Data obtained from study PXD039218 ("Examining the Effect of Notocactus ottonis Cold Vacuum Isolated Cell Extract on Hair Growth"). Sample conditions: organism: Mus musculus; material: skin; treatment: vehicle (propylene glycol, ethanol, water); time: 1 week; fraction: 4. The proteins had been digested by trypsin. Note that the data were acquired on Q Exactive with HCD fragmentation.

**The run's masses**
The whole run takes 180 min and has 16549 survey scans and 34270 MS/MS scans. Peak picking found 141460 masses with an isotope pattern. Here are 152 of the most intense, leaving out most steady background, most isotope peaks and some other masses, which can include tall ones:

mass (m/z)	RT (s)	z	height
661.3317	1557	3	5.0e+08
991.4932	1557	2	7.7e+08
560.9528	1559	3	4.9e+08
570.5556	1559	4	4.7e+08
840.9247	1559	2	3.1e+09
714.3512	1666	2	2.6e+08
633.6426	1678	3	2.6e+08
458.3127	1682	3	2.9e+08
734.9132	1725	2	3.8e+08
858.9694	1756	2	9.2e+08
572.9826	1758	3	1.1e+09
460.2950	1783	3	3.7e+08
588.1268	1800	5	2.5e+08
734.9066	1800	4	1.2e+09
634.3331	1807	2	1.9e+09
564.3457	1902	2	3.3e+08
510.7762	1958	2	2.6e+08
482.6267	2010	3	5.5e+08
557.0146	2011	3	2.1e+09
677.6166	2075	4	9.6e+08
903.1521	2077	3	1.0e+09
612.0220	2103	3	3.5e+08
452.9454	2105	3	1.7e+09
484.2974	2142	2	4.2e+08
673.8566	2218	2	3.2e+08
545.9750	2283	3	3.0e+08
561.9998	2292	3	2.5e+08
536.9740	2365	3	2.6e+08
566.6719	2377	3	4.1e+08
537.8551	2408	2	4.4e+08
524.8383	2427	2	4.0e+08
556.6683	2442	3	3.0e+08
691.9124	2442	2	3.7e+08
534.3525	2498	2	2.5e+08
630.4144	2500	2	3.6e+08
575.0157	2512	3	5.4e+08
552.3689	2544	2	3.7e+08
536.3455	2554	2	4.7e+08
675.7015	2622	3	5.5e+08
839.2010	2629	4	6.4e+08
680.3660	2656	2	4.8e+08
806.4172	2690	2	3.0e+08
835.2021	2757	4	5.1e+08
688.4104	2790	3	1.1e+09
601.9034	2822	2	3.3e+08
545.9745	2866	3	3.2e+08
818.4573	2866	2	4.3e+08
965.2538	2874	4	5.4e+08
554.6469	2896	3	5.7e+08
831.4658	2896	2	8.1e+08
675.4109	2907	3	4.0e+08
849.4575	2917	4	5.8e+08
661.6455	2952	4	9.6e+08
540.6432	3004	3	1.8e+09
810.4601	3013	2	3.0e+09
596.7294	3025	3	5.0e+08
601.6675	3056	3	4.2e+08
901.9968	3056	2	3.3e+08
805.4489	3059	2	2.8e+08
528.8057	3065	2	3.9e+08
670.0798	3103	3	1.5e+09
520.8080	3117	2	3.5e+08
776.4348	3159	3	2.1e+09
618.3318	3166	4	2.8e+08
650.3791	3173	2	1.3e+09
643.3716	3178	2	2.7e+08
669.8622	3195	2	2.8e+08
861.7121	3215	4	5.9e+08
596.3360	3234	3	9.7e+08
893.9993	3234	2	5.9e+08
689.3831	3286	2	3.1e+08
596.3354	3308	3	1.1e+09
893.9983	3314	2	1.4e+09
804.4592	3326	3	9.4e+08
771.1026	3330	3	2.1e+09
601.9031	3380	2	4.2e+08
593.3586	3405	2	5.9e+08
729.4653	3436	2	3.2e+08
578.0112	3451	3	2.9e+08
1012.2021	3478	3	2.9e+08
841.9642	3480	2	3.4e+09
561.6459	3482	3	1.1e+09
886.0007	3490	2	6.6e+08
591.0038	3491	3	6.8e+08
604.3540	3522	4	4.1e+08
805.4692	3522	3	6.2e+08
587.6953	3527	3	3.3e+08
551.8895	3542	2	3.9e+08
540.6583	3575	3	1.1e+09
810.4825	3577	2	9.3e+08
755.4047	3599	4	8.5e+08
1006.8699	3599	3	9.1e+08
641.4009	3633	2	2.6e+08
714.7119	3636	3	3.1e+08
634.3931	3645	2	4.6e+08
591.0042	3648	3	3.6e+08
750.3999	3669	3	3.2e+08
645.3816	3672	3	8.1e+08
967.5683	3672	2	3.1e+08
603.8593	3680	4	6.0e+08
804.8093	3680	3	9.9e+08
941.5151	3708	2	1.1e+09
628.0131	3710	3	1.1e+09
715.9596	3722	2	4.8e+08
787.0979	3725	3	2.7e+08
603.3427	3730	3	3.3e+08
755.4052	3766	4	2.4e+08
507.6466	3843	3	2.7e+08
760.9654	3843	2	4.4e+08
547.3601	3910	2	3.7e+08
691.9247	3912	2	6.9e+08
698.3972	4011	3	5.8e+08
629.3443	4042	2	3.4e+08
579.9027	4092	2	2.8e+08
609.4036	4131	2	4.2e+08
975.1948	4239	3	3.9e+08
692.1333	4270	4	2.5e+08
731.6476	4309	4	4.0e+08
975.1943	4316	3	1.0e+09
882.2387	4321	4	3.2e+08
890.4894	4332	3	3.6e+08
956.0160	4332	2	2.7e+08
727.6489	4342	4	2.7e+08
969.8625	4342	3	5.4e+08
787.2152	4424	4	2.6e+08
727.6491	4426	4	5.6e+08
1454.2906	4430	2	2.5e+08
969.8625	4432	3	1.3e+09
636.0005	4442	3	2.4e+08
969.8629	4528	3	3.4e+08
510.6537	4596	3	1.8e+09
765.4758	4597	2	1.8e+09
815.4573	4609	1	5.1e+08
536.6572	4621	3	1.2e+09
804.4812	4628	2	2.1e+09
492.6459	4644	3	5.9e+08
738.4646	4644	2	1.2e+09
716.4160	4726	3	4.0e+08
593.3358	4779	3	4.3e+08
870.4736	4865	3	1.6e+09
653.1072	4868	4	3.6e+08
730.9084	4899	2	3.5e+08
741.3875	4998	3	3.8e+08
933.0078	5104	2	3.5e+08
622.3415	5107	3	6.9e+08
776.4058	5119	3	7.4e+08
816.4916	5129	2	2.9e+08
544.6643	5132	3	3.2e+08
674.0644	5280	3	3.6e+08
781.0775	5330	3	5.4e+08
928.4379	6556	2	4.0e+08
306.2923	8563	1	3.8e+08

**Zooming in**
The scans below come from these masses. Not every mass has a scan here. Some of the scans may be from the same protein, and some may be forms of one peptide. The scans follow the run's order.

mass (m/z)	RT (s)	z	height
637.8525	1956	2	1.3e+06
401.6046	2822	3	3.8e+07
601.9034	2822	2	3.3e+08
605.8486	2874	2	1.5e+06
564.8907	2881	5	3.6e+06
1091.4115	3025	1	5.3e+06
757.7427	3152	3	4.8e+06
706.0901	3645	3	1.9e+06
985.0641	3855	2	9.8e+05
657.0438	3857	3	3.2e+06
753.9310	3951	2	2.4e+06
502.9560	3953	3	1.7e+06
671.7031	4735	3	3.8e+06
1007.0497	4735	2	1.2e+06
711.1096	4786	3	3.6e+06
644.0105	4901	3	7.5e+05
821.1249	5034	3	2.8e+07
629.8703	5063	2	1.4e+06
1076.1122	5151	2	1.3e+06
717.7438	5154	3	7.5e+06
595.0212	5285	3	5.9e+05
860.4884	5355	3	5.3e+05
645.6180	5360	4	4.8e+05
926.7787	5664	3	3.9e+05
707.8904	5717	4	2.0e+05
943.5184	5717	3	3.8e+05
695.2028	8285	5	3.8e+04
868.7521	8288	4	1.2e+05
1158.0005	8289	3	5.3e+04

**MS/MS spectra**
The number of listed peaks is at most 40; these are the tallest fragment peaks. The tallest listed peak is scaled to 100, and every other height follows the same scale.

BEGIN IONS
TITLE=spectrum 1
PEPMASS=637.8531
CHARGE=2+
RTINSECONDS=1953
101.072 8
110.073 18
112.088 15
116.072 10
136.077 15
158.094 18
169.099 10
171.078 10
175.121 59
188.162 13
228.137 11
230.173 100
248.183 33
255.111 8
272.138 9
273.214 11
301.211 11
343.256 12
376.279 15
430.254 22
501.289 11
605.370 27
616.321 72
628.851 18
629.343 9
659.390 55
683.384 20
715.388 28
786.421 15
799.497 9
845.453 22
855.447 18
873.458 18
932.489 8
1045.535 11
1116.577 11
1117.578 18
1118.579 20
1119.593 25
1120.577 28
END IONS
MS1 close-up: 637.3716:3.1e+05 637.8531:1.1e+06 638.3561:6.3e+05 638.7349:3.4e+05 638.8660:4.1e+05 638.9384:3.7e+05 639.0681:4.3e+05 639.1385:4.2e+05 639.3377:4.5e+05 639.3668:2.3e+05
Fragment annotation:
y1	175.12
y6	659.39
y8	845.45
b1	301.21
b2	430.25
b3	501.29
b4	616.32
b5	715.39
b6	786.42
b7	873.46
y1-NH3	158.09
y2-NH3	272.14
b7-H2O	855.45
a1	273.21
prec-H2O++	628.85
prec-NH3++	629.34
int. LN	228.14
imm(R-NH3)	112.09
cleaved tag	230.17
Suggested sequence: [TMT6plex]-AEADVASLNR
How sure: 99%
Not ruled out: none close
Source protein: Tropomyosin alpha-1 chain (Tpm1, P58771, Mus musculus) (or a close relative)

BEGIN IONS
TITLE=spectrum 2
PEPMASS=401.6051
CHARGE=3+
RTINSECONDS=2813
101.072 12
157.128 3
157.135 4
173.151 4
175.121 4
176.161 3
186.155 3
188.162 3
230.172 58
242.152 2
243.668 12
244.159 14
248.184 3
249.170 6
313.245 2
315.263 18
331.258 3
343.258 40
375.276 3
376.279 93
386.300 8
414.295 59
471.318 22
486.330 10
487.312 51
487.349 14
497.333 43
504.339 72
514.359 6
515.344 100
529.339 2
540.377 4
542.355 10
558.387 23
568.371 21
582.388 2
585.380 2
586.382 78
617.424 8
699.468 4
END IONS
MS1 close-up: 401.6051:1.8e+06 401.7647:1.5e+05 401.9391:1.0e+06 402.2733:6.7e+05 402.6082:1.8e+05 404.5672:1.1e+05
Fragment annotation:
y1	376.28
y2	504.34
y3	617.42
b1	343.26
b2	414.30
b3	515.34
b4	586.38
b5	699.47
y2-H2O	486.33
y2-NH3	487.31
y2-NH3++	244.16
b3-H2O	497.33
b4-H2O	568.37
a1	315.26
a2	386.30
a3	487.35
a4	558.39
int. LQ	242.15
imm(Q)	101.07
cleaved tag	230.17
Suggested sequence: [TMT6plex]-LATALQK[TMT6plex]
How sure: 98%
Not ruled out: none close
Source protein: Tropomyosin alpha-1 chain (Tpm1, P58771, Mus musculus) (or a close relative)

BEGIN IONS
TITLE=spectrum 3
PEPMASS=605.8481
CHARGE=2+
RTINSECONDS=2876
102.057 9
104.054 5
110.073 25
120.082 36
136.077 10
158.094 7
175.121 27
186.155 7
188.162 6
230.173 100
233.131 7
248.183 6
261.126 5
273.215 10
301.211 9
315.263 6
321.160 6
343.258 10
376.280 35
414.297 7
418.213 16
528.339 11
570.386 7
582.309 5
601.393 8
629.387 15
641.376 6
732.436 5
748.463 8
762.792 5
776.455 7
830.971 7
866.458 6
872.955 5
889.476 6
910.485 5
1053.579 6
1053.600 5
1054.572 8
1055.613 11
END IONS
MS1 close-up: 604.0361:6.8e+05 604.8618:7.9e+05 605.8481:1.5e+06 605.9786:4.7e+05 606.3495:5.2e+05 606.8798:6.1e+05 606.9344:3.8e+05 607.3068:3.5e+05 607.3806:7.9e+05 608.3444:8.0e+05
Fragment annotation:
y1	175.12
y4	582.31
y7	910.49
b1	301.21
b2	414.30
b3	528.34
b4	629.39
b5	776.46
y1-NH3	158.09
y2-NH3	321.16
y3-NH3	418.21
a1	273.22
a4	601.39
a5	748.46
imm(F)	120.08
imm(Y)	136.08
cleaved tag	230.17
Suggested sequence: [TMT6plex]-AINTFPYR
How sure: 99%
Not ruled out: none close
Source protein: Collagen alpha-1(XII) chain (Col12a1, Q60847, Mus musculus)

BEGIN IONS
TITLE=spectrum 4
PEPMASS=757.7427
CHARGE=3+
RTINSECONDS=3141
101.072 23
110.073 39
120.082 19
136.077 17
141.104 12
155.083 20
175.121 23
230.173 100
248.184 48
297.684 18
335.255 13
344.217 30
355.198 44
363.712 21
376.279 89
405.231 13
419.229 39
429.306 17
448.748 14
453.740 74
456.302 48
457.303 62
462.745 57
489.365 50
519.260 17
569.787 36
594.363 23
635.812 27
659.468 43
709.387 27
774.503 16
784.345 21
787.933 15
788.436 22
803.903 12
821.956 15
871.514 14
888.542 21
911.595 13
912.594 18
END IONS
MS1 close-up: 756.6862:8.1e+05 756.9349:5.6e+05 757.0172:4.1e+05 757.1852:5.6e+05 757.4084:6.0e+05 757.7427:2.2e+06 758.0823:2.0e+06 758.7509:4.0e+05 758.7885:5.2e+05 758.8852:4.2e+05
Fragment annotation:
y1	376.28
y2	489.37
y4	659.47
y5	774.50
y6	888.54
b1	344.22
b2	457.30
b3	594.36
b3++	297.68
b4	709.39
b4++	355.20
b5++	419.23
b6++	462.75
b9++	635.81
y6-NH3	871.51
b6-H2O++	453.74
b7-H2O++	519.26
b8-H2O++	569.79
a2	429.31
imm(Q)	101.07
imm(H)	110.07
cleaved tag	230.17
Suggested sequence: [TMT6plex]-NIHDQSMTNINDGLLK[TMT6plex]
How sure: 90%
Not ruled out: none close
Source protein: Inter-alpha-trypsin inhibitor heavy chain H3 (Itih3, Q61704, Mus musculus)

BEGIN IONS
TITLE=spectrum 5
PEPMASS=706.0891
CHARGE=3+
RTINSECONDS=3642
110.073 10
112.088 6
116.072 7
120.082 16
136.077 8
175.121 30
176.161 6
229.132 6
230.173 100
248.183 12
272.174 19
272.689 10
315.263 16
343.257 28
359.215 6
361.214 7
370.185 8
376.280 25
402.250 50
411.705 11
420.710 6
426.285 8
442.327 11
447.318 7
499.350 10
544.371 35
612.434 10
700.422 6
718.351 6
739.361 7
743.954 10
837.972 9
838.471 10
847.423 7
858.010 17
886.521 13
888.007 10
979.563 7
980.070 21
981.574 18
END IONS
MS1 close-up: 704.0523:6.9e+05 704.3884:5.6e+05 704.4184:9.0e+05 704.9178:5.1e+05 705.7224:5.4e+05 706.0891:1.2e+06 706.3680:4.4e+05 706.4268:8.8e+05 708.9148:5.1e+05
Fragment annotation:
y1	175.12
y4	402.25
y14++	837.97
b1	343.26
b2	442.33
b3	499.35
b4	612.43
b10++	743.95
b12++	858.01
b13++	886.52
y2-NH3	229.13
a1	315.26
prec-NH3+++	700.42
imm(R-NH3)	112.09
cleaved tag	230.17
y14++ iso1	838.47
Suggested sequence: [TMT6plex]-LVGLTGTK[TMT6plex]EEIDGVAR
How sure: 99%
Not ruled out: none close
Source protein: Protein SCO1 homolog, mitochondrial (Sco1, Q5SUC9, Mus musculus)

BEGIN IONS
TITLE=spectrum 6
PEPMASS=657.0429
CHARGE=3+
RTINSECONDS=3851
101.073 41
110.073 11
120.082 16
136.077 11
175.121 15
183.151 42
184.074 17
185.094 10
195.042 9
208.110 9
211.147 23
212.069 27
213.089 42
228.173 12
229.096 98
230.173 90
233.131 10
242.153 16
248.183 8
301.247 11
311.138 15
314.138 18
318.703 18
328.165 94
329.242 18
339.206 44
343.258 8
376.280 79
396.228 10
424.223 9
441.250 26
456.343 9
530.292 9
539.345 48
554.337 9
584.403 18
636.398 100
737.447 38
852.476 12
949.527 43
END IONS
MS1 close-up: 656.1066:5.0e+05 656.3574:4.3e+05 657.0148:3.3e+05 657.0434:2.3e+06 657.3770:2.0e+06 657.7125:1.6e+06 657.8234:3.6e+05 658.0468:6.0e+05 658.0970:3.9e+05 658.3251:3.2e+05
Fragment annotation:
y1	376.28
y2	539.35
y3	636.40
y3++	318.70
y4	737.45
y5	852.48
y6	949.53
b2	229.10
b3	328.17
b4	441.25
b5	554.34
y7-H2O++	530.29
b2-NH3	212.07
b3-NH3	311.14
b4-NH3	424.22
int. PL-CO	183.15
int. PD-CO	185.09
int. PL	211.15
int. PD	213.09
int. LQ	242.15
int. PDT	314.14
int. LQP	339.21
imm(Q)	101.07
imm(Y)	136.08
cleaved tag	230.17
Suggested sequence: NNVILQPLQPDTPYK[TMT6plex]
How sure: 99%
Not ruled out: none close
Source protein: Collagen alpha-1(XII) chain (Col12a1, Q60847, Mus musculus)

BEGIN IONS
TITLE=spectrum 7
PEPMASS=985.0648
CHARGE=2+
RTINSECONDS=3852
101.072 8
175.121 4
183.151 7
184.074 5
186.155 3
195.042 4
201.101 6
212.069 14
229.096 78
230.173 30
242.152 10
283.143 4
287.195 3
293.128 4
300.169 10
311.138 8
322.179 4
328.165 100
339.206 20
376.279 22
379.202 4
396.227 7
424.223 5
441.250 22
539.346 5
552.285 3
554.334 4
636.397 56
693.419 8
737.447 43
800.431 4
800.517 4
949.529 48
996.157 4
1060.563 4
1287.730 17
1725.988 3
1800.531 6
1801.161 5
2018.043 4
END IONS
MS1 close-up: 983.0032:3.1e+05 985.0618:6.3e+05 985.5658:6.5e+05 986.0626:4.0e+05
Same neutral mass as scan 6, in a different charge state and at about the same time. The peaks in common include scan 6's b3, b4, b5, y1, y2, y3, y4 and y6.
Fragment annotation:
y1	376.28
y2	539.35
y3	636.40
y4	737.45
y6	949.53
y9	1287.73
b2	229.10
b3	328.17
b4	441.25
b5	554.33
y7-NH3	1060.56
b2-NH3	212.07
b3-NH3	311.14
b4-NH3	424.22
a2	201.10
a3	300.17
int. LQ	242.15
int. LQP	339.21
imm(Q)	101.07
cleaved tag	230.17
Suggested sequence: NNVILQPLQPDTPYK[TMT6plex]
How sure: 99%
Not ruled out: none close
Source protein: Collagen alpha-1(XII) chain (Col12a1, Q60847, Mus musculus)

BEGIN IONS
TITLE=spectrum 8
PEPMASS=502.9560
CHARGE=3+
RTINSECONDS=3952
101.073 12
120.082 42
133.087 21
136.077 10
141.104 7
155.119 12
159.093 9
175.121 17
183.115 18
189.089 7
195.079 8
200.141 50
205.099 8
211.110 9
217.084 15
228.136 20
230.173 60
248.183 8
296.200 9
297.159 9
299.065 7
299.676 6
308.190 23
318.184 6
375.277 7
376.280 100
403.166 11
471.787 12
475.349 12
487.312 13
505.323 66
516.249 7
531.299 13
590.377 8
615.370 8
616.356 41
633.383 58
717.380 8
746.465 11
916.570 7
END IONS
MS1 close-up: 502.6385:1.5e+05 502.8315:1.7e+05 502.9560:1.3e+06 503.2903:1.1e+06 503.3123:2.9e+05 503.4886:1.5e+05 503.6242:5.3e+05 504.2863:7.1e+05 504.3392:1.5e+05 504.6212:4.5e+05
Fragment annotation:
y1	376.28
y2	505.32
y3	633.38
y4	746.47
y6	916.57
b2	228.14
y2-H2O	487.31
y3-H2O	615.37
y3-NH3	616.36
y3-H2O++	308.19
b2-NH3	211.11
b3-H2O	297.16
a2	200.14
int. SE-CO	189.09
int. FG	205.10
int. SE	217.08
int. FGL	318.18
imm(Q)	101.07
imm(F)	120.08
cleaved tag	230.17
Suggested sequence: NLSEFGLIQEK[TMT6plex]
How sure: 99%
Not ruled out: none close
Source protein: Complex I assembly factor ACAD9, mitochondrial (Acad9, Q8JZN5, Mus musculus)

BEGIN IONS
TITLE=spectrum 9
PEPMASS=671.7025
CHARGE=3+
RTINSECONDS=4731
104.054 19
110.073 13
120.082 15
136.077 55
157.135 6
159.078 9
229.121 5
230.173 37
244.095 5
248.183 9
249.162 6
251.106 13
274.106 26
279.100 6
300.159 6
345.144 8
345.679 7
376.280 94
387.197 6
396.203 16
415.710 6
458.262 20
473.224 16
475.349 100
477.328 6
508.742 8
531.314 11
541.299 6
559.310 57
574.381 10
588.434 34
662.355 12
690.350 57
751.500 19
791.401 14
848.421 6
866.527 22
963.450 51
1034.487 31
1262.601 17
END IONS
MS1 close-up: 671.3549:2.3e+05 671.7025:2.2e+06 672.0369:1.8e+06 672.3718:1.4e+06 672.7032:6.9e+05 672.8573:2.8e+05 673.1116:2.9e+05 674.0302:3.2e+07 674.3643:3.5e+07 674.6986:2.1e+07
Fragment annotation:
y1	376.28
y2	475.35
y3	588.43
y4	751.50
y5	866.53
b3	458.26
b4	559.31
b5	690.35
b6	791.40
b7	848.42
b8	963.45
b9	1034.49
b11	1262.60
b4-H2O	541.30
a4	531.31
a5	662.36
int. TG	159.08
int. ID	229.12
int. GDA	244.10
int. DY-CO	251.11
int. TGD	274.11
int. DY	279.10
int. DAI	300.16
int. TGDA	345.14
imm(M)	104.05
imm(Y)	136.08
cleaved tag	230.17
Suggested sequence: [TMT6plex]-GGNTMTGDAIDYLVK[TMT6plex]
How sure: 99%
Not ruled out: none close
Source protein: Collagen alpha-1(XII) chain (Col12a1, Q60847, Mus musculus)

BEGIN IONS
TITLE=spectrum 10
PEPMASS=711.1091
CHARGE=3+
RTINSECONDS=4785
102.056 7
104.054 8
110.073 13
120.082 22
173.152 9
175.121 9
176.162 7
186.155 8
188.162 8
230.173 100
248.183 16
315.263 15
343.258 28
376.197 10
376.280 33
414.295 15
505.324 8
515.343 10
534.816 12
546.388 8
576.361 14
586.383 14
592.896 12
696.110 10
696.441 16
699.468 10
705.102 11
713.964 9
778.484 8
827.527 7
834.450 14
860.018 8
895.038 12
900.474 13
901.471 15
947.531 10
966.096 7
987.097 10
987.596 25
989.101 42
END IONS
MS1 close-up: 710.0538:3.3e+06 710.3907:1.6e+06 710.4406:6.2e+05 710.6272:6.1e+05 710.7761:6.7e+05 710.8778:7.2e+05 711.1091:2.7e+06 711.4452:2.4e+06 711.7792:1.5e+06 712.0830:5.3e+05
Relative to scan 2, this peptide measures about 928.51 Da heavier. Recurring here: that scan's b1, b2, b3, b4, b5 and y1.
Fragment annotation:
y1	376.28
y2	505.32
y3	576.36
y5	834.45
y6	947.53
y12++	895.04
b1	343.26
b2	414.30
b3	515.34
b4	586.38
b5	699.47
b6	827.53
b7++	592.90
b9++	713.96
b10++	778.48
a1	315.26
prec-H2O+++	705.10
imm(E)	102.06
cleaved tag	230.17
Suggested sequence: [TMT6plex]-LATALQK[TMT6plex]LEEAEK[TMT6plex]
How sure: 99%
Not ruled out: none close
Source protein: Tropomyosin alpha-1 chain (Tpm1, P58771, Mus musculus) (or a close relative)

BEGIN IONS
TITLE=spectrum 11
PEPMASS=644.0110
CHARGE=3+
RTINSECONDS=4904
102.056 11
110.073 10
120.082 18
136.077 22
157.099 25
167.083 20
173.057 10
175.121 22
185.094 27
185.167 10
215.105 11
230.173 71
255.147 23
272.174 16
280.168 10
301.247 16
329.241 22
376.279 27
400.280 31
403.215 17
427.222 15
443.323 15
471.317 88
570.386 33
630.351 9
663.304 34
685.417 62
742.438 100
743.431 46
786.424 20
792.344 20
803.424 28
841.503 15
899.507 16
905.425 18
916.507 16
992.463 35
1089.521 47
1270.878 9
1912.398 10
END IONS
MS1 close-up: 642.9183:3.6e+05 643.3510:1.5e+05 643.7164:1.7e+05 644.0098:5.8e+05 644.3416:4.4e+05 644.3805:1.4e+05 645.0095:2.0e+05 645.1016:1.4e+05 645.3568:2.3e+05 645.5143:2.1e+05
Fragment annotation:
y1	175.12
y2	272.17
y3	403.22
y5	663.30
y6	792.34
y7	905.43
y8	992.46
y9	1089.52
b1	329.24
b2	400.28
b3	471.32
b4	570.39
b5	685.42
b6	742.44
b7	841.50
y2-NH3	255.15
a1	301.25
a3	443.32
int. GV	157.10
int. PS-H2O	167.08
int. DG	173.06
int. PS	185.09
int. VD	215.11
int. PSLE	427.22
imm(E)	102.06
cleaved tag	230.17
Suggested sequence: [TMT6plex]-VAAVDGVPSLEMEMPR
How sure: 99%
Not ruled out: none close
Source protein: Proactivator polypeptide-like 1 (Psapl1, Q8C1C1, Mus musculus)

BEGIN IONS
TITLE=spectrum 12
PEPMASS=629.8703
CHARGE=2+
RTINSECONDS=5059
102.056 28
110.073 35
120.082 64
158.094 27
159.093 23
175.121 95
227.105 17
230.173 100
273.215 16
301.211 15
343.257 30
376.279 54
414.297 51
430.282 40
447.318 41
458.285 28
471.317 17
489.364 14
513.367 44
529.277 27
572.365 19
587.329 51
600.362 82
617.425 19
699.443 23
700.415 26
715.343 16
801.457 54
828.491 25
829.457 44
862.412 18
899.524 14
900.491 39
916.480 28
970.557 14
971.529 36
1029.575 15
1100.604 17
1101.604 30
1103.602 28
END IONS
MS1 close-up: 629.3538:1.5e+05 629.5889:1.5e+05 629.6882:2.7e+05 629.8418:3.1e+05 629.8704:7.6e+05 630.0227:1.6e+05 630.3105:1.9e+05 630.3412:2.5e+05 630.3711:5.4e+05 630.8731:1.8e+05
Fragment annotation:
y1	175.12
y4	430.28
y7	801.46
y8	916.48
b1	343.26
b2	458.29
b3	587.33
b4	700.42
b5	829.46
b6	900.49
b7	971.53
y1-NH3	158.09
imm(E)	102.06
cleaved tag	230.17
Suggested sequence: [TMT6plex]-LDELEAALR
How sure: 99%
Not ruled out: none close
Source protein: Keratin 78 (Krt78, E9Q0F0, Mus musculus) (or a close relative)

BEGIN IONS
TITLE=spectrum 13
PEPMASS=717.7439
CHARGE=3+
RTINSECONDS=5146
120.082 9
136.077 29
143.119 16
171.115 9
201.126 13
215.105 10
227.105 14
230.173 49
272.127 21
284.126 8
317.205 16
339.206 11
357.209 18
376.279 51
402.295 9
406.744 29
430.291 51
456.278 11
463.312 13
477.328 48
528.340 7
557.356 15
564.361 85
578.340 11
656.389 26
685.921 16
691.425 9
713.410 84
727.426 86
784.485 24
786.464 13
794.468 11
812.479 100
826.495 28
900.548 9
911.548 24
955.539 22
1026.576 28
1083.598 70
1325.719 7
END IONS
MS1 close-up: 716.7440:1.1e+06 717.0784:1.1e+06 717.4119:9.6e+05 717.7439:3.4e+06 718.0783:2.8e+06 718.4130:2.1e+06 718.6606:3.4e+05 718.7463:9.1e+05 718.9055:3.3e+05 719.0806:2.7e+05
Fragment annotation:
y1	376.28
y2	477.33
y3	564.36
y4	727.43
y5	826.50
y6	955.54
b1	317.21
b2	430.29
b4	656.39
b5	713.41
b6	812.48
b7	911.55
b8	1026.58
b9	1083.60
b11	1325.72
b6-H2O	794.47
a2	402.30
a6	784.49
int. GI-CO	143.12
int. GI	171.12
int. VD	215.11
int. PE	227.11
int. VDG	272.13
int. PEG	284.13
imm(Y)	136.08
cleaved tag	230.17
Suggested sequence: [TMT6plex]-SLPEGVVDGIEVYSTK[TMT6plex]
How sure: 99%
Not ruled out: none close
Source protein: Inter-alpha-trypsin inhibitor heavy chain H3 (Itih3, Q61704, Mus musculus)

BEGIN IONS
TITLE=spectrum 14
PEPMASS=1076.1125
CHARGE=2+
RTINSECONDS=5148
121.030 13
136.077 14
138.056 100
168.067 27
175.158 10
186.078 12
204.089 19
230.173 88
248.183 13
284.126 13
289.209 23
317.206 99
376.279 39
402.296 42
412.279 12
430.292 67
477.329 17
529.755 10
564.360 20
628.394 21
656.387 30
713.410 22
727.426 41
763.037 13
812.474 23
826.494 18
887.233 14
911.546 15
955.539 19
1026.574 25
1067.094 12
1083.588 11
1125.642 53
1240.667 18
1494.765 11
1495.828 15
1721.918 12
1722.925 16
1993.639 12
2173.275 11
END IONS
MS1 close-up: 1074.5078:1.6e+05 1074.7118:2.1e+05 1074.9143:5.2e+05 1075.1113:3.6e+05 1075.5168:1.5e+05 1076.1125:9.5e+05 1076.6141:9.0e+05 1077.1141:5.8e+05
Same neutral mass as scan 13, in a different charge state and at about the same time. Shared peaks include that scan's b8, b9, y1, y2, y3, y4, y5 and y6.
Fragment annotation:
y1	376.28
y2	477.33
y3	564.36
y4	727.43
y5	826.49
y6	955.54
y8	1125.64
y9	1240.67
y12	1495.83
y14	1721.92
b1	317.21
b2	430.29
b4	656.39
b5	713.41
b6	812.47
b7	911.55
b8	1026.57
b9	1083.59
b2-H2O	412.28
a1	289.21
a2	402.30
a4	628.39
prec-H2O++	1067.09
int. PEG	284.13
imm(Y)	136.08
cleaved tag	230.17
y14 iso1	1722.93
Suggested sequence: [TMT6plex]-SLPEGVVDGIEVYSTK[TMT6plex]
How sure: 99%
Not ruled out: none close
Source protein: Inter-alpha-trypsin inhibitor heavy chain H3 (Itih3, Q61704, Mus musculus)

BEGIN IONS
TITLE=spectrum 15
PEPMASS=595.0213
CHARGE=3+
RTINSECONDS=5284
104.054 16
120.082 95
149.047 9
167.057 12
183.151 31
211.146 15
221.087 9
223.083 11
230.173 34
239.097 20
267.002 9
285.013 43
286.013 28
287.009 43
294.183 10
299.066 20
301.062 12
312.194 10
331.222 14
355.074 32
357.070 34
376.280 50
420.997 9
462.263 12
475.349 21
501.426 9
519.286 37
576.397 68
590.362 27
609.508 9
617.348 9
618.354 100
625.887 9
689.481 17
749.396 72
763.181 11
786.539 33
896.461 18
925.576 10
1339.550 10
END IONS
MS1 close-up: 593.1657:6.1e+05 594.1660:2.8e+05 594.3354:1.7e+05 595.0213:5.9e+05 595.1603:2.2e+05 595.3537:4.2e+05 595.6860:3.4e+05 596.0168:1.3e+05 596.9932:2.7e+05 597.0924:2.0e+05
Fragment annotation:
y1	376.28
y2	475.35
y3	576.40
y4	689.48
y5	786.54
b1	331.22
b2	462.26
b3	519.29
b4	618.35
b5	749.40
b6	896.46
a4	590.36
int. PL-CO	183.15
int. PL	211.15
int. TPL-H2O	294.18
int. TPL	312.19
imm(M)	104.05
imm(F)	120.08
cleaved tag	230.17
Suggested sequence: [TMT6plex]-TMGVMFTPLTVK[TMT6plex]
How sure: 99%
Not ruled out: none close
Source protein: Eukaryotic translation initiation factor 3 subunit F (Eif3f, Q9DCH4, Mus musculus)

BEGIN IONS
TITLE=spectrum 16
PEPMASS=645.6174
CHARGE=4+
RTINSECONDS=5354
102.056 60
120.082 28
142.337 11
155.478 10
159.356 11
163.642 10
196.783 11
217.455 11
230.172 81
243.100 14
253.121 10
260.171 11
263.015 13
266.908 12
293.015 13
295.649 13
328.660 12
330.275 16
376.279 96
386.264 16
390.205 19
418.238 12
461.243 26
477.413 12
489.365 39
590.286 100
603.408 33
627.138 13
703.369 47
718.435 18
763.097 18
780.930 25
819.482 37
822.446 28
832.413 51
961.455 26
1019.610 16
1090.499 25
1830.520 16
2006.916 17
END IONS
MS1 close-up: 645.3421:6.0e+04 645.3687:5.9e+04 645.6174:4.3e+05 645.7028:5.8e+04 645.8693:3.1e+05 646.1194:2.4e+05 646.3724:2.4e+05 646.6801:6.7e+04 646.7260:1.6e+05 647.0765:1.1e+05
Fragment annotation:
y1	376.28
y2	489.37
y3	603.41
y4	718.44
y5	819.48
y7	1019.61
b1	390.21
b2	461.24
b3	590.29
b4	703.37
b5	832.41
b6	961.46
b7	1090.50
b9++	780.93
b10-H2O++	822.45
imm(E)	102.06
cleaved tag	230.17
Suggested sequence: [TMT6plex]-C[Carbamidomethyl]AELEEELK[TMT6plex]TVTN[Deamidated]NLK[TMT6plex]
How sure: 95%
Not ruled out: [TMT6plex]-C[Carbamidomethyl]AELEEELK[TMT6plex]TVTNN[Deamidated]LK[TMT6plex] (5%)
Source protein: Tropomyosin alpha-1 chain (Tpm1, P58771, Mus musculus)

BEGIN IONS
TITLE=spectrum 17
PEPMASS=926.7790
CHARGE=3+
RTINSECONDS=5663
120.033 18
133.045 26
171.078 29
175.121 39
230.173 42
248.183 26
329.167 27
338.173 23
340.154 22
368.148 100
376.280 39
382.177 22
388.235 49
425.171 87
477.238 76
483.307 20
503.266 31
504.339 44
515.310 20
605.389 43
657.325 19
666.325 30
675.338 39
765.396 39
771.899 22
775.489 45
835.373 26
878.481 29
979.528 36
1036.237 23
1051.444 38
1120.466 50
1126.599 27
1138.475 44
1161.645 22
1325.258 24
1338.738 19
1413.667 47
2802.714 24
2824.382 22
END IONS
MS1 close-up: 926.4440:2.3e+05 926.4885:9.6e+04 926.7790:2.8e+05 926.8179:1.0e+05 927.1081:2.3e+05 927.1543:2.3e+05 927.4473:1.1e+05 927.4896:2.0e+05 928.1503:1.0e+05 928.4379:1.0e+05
Fragment annotation:
y1	175.12
y3	388.24
y4	503.27
y5	666.33
y6	765.40
y7	878.48
y8	979.53
y9	1126.60
y12	1413.67
b2	477.24
b4	675.34
b5	835.37
b7	1051.44
b8	1138.48
b4-H2O	657.33
b8-H2O	1120.47
imm(C(cam))	133.05
cleaved tag	230.17
Suggested sequence: [TMT6plex]-SC[Carbamidomethyl]PTC[Carbamidomethyl]TDSLLN[Deamidated]GDFTIVYDVNR selected as M+1
How sure: 90%
Not ruled out: none close
Source protein: Inter-alpha-trypsin inhibitor heavy chain H3 (Itih3, Q61704, Mus musculus)

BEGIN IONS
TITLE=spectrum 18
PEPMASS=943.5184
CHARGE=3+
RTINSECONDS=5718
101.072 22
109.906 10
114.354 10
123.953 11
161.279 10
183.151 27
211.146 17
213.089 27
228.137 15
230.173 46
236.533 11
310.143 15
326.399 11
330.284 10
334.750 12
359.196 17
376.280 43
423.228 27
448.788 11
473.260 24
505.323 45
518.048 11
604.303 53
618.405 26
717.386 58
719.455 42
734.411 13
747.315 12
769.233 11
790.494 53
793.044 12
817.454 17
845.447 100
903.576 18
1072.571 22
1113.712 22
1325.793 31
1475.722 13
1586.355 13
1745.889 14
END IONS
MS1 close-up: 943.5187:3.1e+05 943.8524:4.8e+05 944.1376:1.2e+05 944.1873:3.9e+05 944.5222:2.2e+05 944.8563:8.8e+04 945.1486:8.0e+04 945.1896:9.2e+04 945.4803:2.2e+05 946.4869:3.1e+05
Fragment annotation:
y1	376.28
y2	505.32
y3	618.41
y4	719.46
y5	790.49
y6	903.58
y8	1113.71
y10	1325.79
b2	473.26
b3	604.30
b4	717.39
b5	845.45
b7	1072.57
a5	817.45
int. PL-CO	183.15
int. PL	211.15
int. PD	213.09
int. QV	228.14
int. PDP	310.14
int. PDPL	423.23
imm(Q)	101.07
cleaved tag	230.17
Suggested sequence: [TMT6plex]-DQMLQVQNSTEPDPLLATLEK[TMT6plex]
How sure: 99%
Not ruled out: none close
Source protein: Serine/threonine-protein phosphatase 6 regulatory subunit 3 (Ppp6r3, Q922D4, Mus musculus)

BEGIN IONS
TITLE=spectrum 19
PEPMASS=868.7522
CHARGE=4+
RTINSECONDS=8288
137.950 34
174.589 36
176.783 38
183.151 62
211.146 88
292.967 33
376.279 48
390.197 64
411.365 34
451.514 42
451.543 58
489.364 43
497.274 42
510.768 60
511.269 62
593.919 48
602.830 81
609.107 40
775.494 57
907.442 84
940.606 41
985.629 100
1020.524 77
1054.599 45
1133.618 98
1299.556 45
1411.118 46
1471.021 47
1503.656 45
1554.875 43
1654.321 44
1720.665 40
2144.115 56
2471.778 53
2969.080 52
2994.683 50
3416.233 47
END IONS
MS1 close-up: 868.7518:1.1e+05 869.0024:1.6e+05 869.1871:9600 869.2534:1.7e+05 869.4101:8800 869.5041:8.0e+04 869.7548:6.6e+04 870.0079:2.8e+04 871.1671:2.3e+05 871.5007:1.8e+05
Fragment annotation:
y1	376.28
y2	489.36
y5	775.49
y7	985.63
b5	907.44
b6	1020.52
b7	1133.62
int. PISAQ	497.27
Suggested sequence: [TMT6plex]-EQYEQILAFVQGTVAEGAPIIPISAQLK[TMT6plex]
How sure: 90%
Not ruled out: none close
Source protein: Eukaryotic translation initiation factor 2 subunit 3, X-linked (Eif2s3x, Q9Z0N1, Mus musculus) (or a close relative)

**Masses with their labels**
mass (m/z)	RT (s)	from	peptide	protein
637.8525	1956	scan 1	[TMT6plex]-AEADVASLNR	Tpm1 (or a close relative)
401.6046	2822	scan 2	[TMT6plex]-LATALQK[TMT6plex]	Tpm1 (or a close relative)
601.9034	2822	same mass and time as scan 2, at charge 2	[TMT6plex]-LATALQK[TMT6plex]	Tpm1 (or a close relative)
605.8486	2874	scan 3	[TMT6plex]-AINTFPYR	Col12a1
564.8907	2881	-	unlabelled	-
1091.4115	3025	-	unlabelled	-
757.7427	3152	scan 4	[TMT6plex]-NIHDQSMTNINDGLLK[TMT6plex]	Itih3
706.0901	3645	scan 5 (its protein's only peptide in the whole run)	[TMT6plex]-LVGLTGTK[TMT6plex]EEIDGVAR	Sco1 (rests on one peptide)
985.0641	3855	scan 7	NNVILQPLQPDTPYK[TMT6plex]	Col12a1
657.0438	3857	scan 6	NNVILQPLQPDTPYK[TMT6plex]	Col12a1
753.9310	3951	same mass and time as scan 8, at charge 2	NLSEFGLIQEK[TMT6plex]	Acad9
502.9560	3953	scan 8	NLSEFGLIQEK[TMT6plex]	Acad9
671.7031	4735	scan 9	[TMT6plex]-GGNTMTGDAIDYLVK[TMT6plex]	Col12a1
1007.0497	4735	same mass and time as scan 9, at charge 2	[TMT6plex]-GGNTMTGDAIDYLVK[TMT6plex]	Col12a1
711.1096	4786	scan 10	[TMT6plex]-LATALQK[TMT6plex]LEEAEK[TMT6plex]	Tpm1 (or a close relative)
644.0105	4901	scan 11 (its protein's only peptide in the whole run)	[TMT6plex]-VAAVDGVPSLEMEMPR	Psapl1 (rests on one peptide)
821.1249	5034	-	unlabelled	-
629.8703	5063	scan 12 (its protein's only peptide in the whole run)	[TMT6plex]-LDELEAALR	Krt78 (or a close relative) (rests on one peptide)
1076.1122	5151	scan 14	[TMT6plex]-SLPEGVVDGIEVYSTK[TMT6plex]	Itih3
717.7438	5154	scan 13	[TMT6plex]-SLPEGVVDGIEVYSTK[TMT6plex]	Itih3
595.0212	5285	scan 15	[TMT6plex]-TMGVMFTPLTVK[TMT6plex]	Eif3f
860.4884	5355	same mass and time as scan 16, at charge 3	[TMT6plex]-C[Carbamidomethyl]AELEEELK[TMT6plex]TVTN[Deamidated]NLK[TMT6plex] (site uncertain)	Tpm1
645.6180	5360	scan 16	[TMT6plex]-C[Carbamidomethyl]AELEEELK[TMT6plex]TVTN[Deamidated]NLK[TMT6plex] (site uncertain)	Tpm1
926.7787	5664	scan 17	[TMT6plex]-SC[Carbamidomethyl]PTC[Carbamidomethyl]TDSLLN[Deamidated]GDFTIVYDVNR selected as M+1	Itih3
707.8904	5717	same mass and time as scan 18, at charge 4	[TMT6plex]-DQMLQVQNSTEPDPLLATLEK[TMT6plex]	Ppp6r3
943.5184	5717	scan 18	[TMT6plex]-DQMLQVQNSTEPDPLLATLEK[TMT6plex]	Ppp6r3
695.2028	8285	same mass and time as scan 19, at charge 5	[TMT6plex]-EQYEQILAFVQGTVAEGAPIIPISAQLK[TMT6plex]	Eif2s3x (or a close relative)
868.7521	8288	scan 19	[TMT6plex]-EQYEQILAFVQGTVAEGAPIIPISAQLK[TMT6plex]	Eif2s3x (or a close relative)
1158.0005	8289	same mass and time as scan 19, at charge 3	[TMT6plex]-EQYEQILAFVQGTVAEGAPIIPISAQLK[TMT6plex]	Eif2s3x (or a close relative)

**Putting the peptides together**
- Scans 1, 2, 10 and 16: 4 peptides of Tropomyosin alpha-1 chain (Tpm1, P58771, Mus musculus). These scans cover residues 81-90, 106-118 and 190-205 of its 284 residues. 3 of the peptides could also come from a close relative.
- Scans 3, 6, 7 and 9: 3 peptides of Collagen alpha-1(XII) chain (Col12a1, Q60847, Mus musculus). These scans cover residues 214-228, 506-513 and 2080-2094 of its 3120 residues.
- Scans 4, 13, 14 and 17: 3 peptides of Inter-alpha-trypsin inhibitor heavy chain H3 (Itih3, Q61704, Mus musculus). These scans cover residues 34-49, 235-256 and 353-368 of its 889 residues.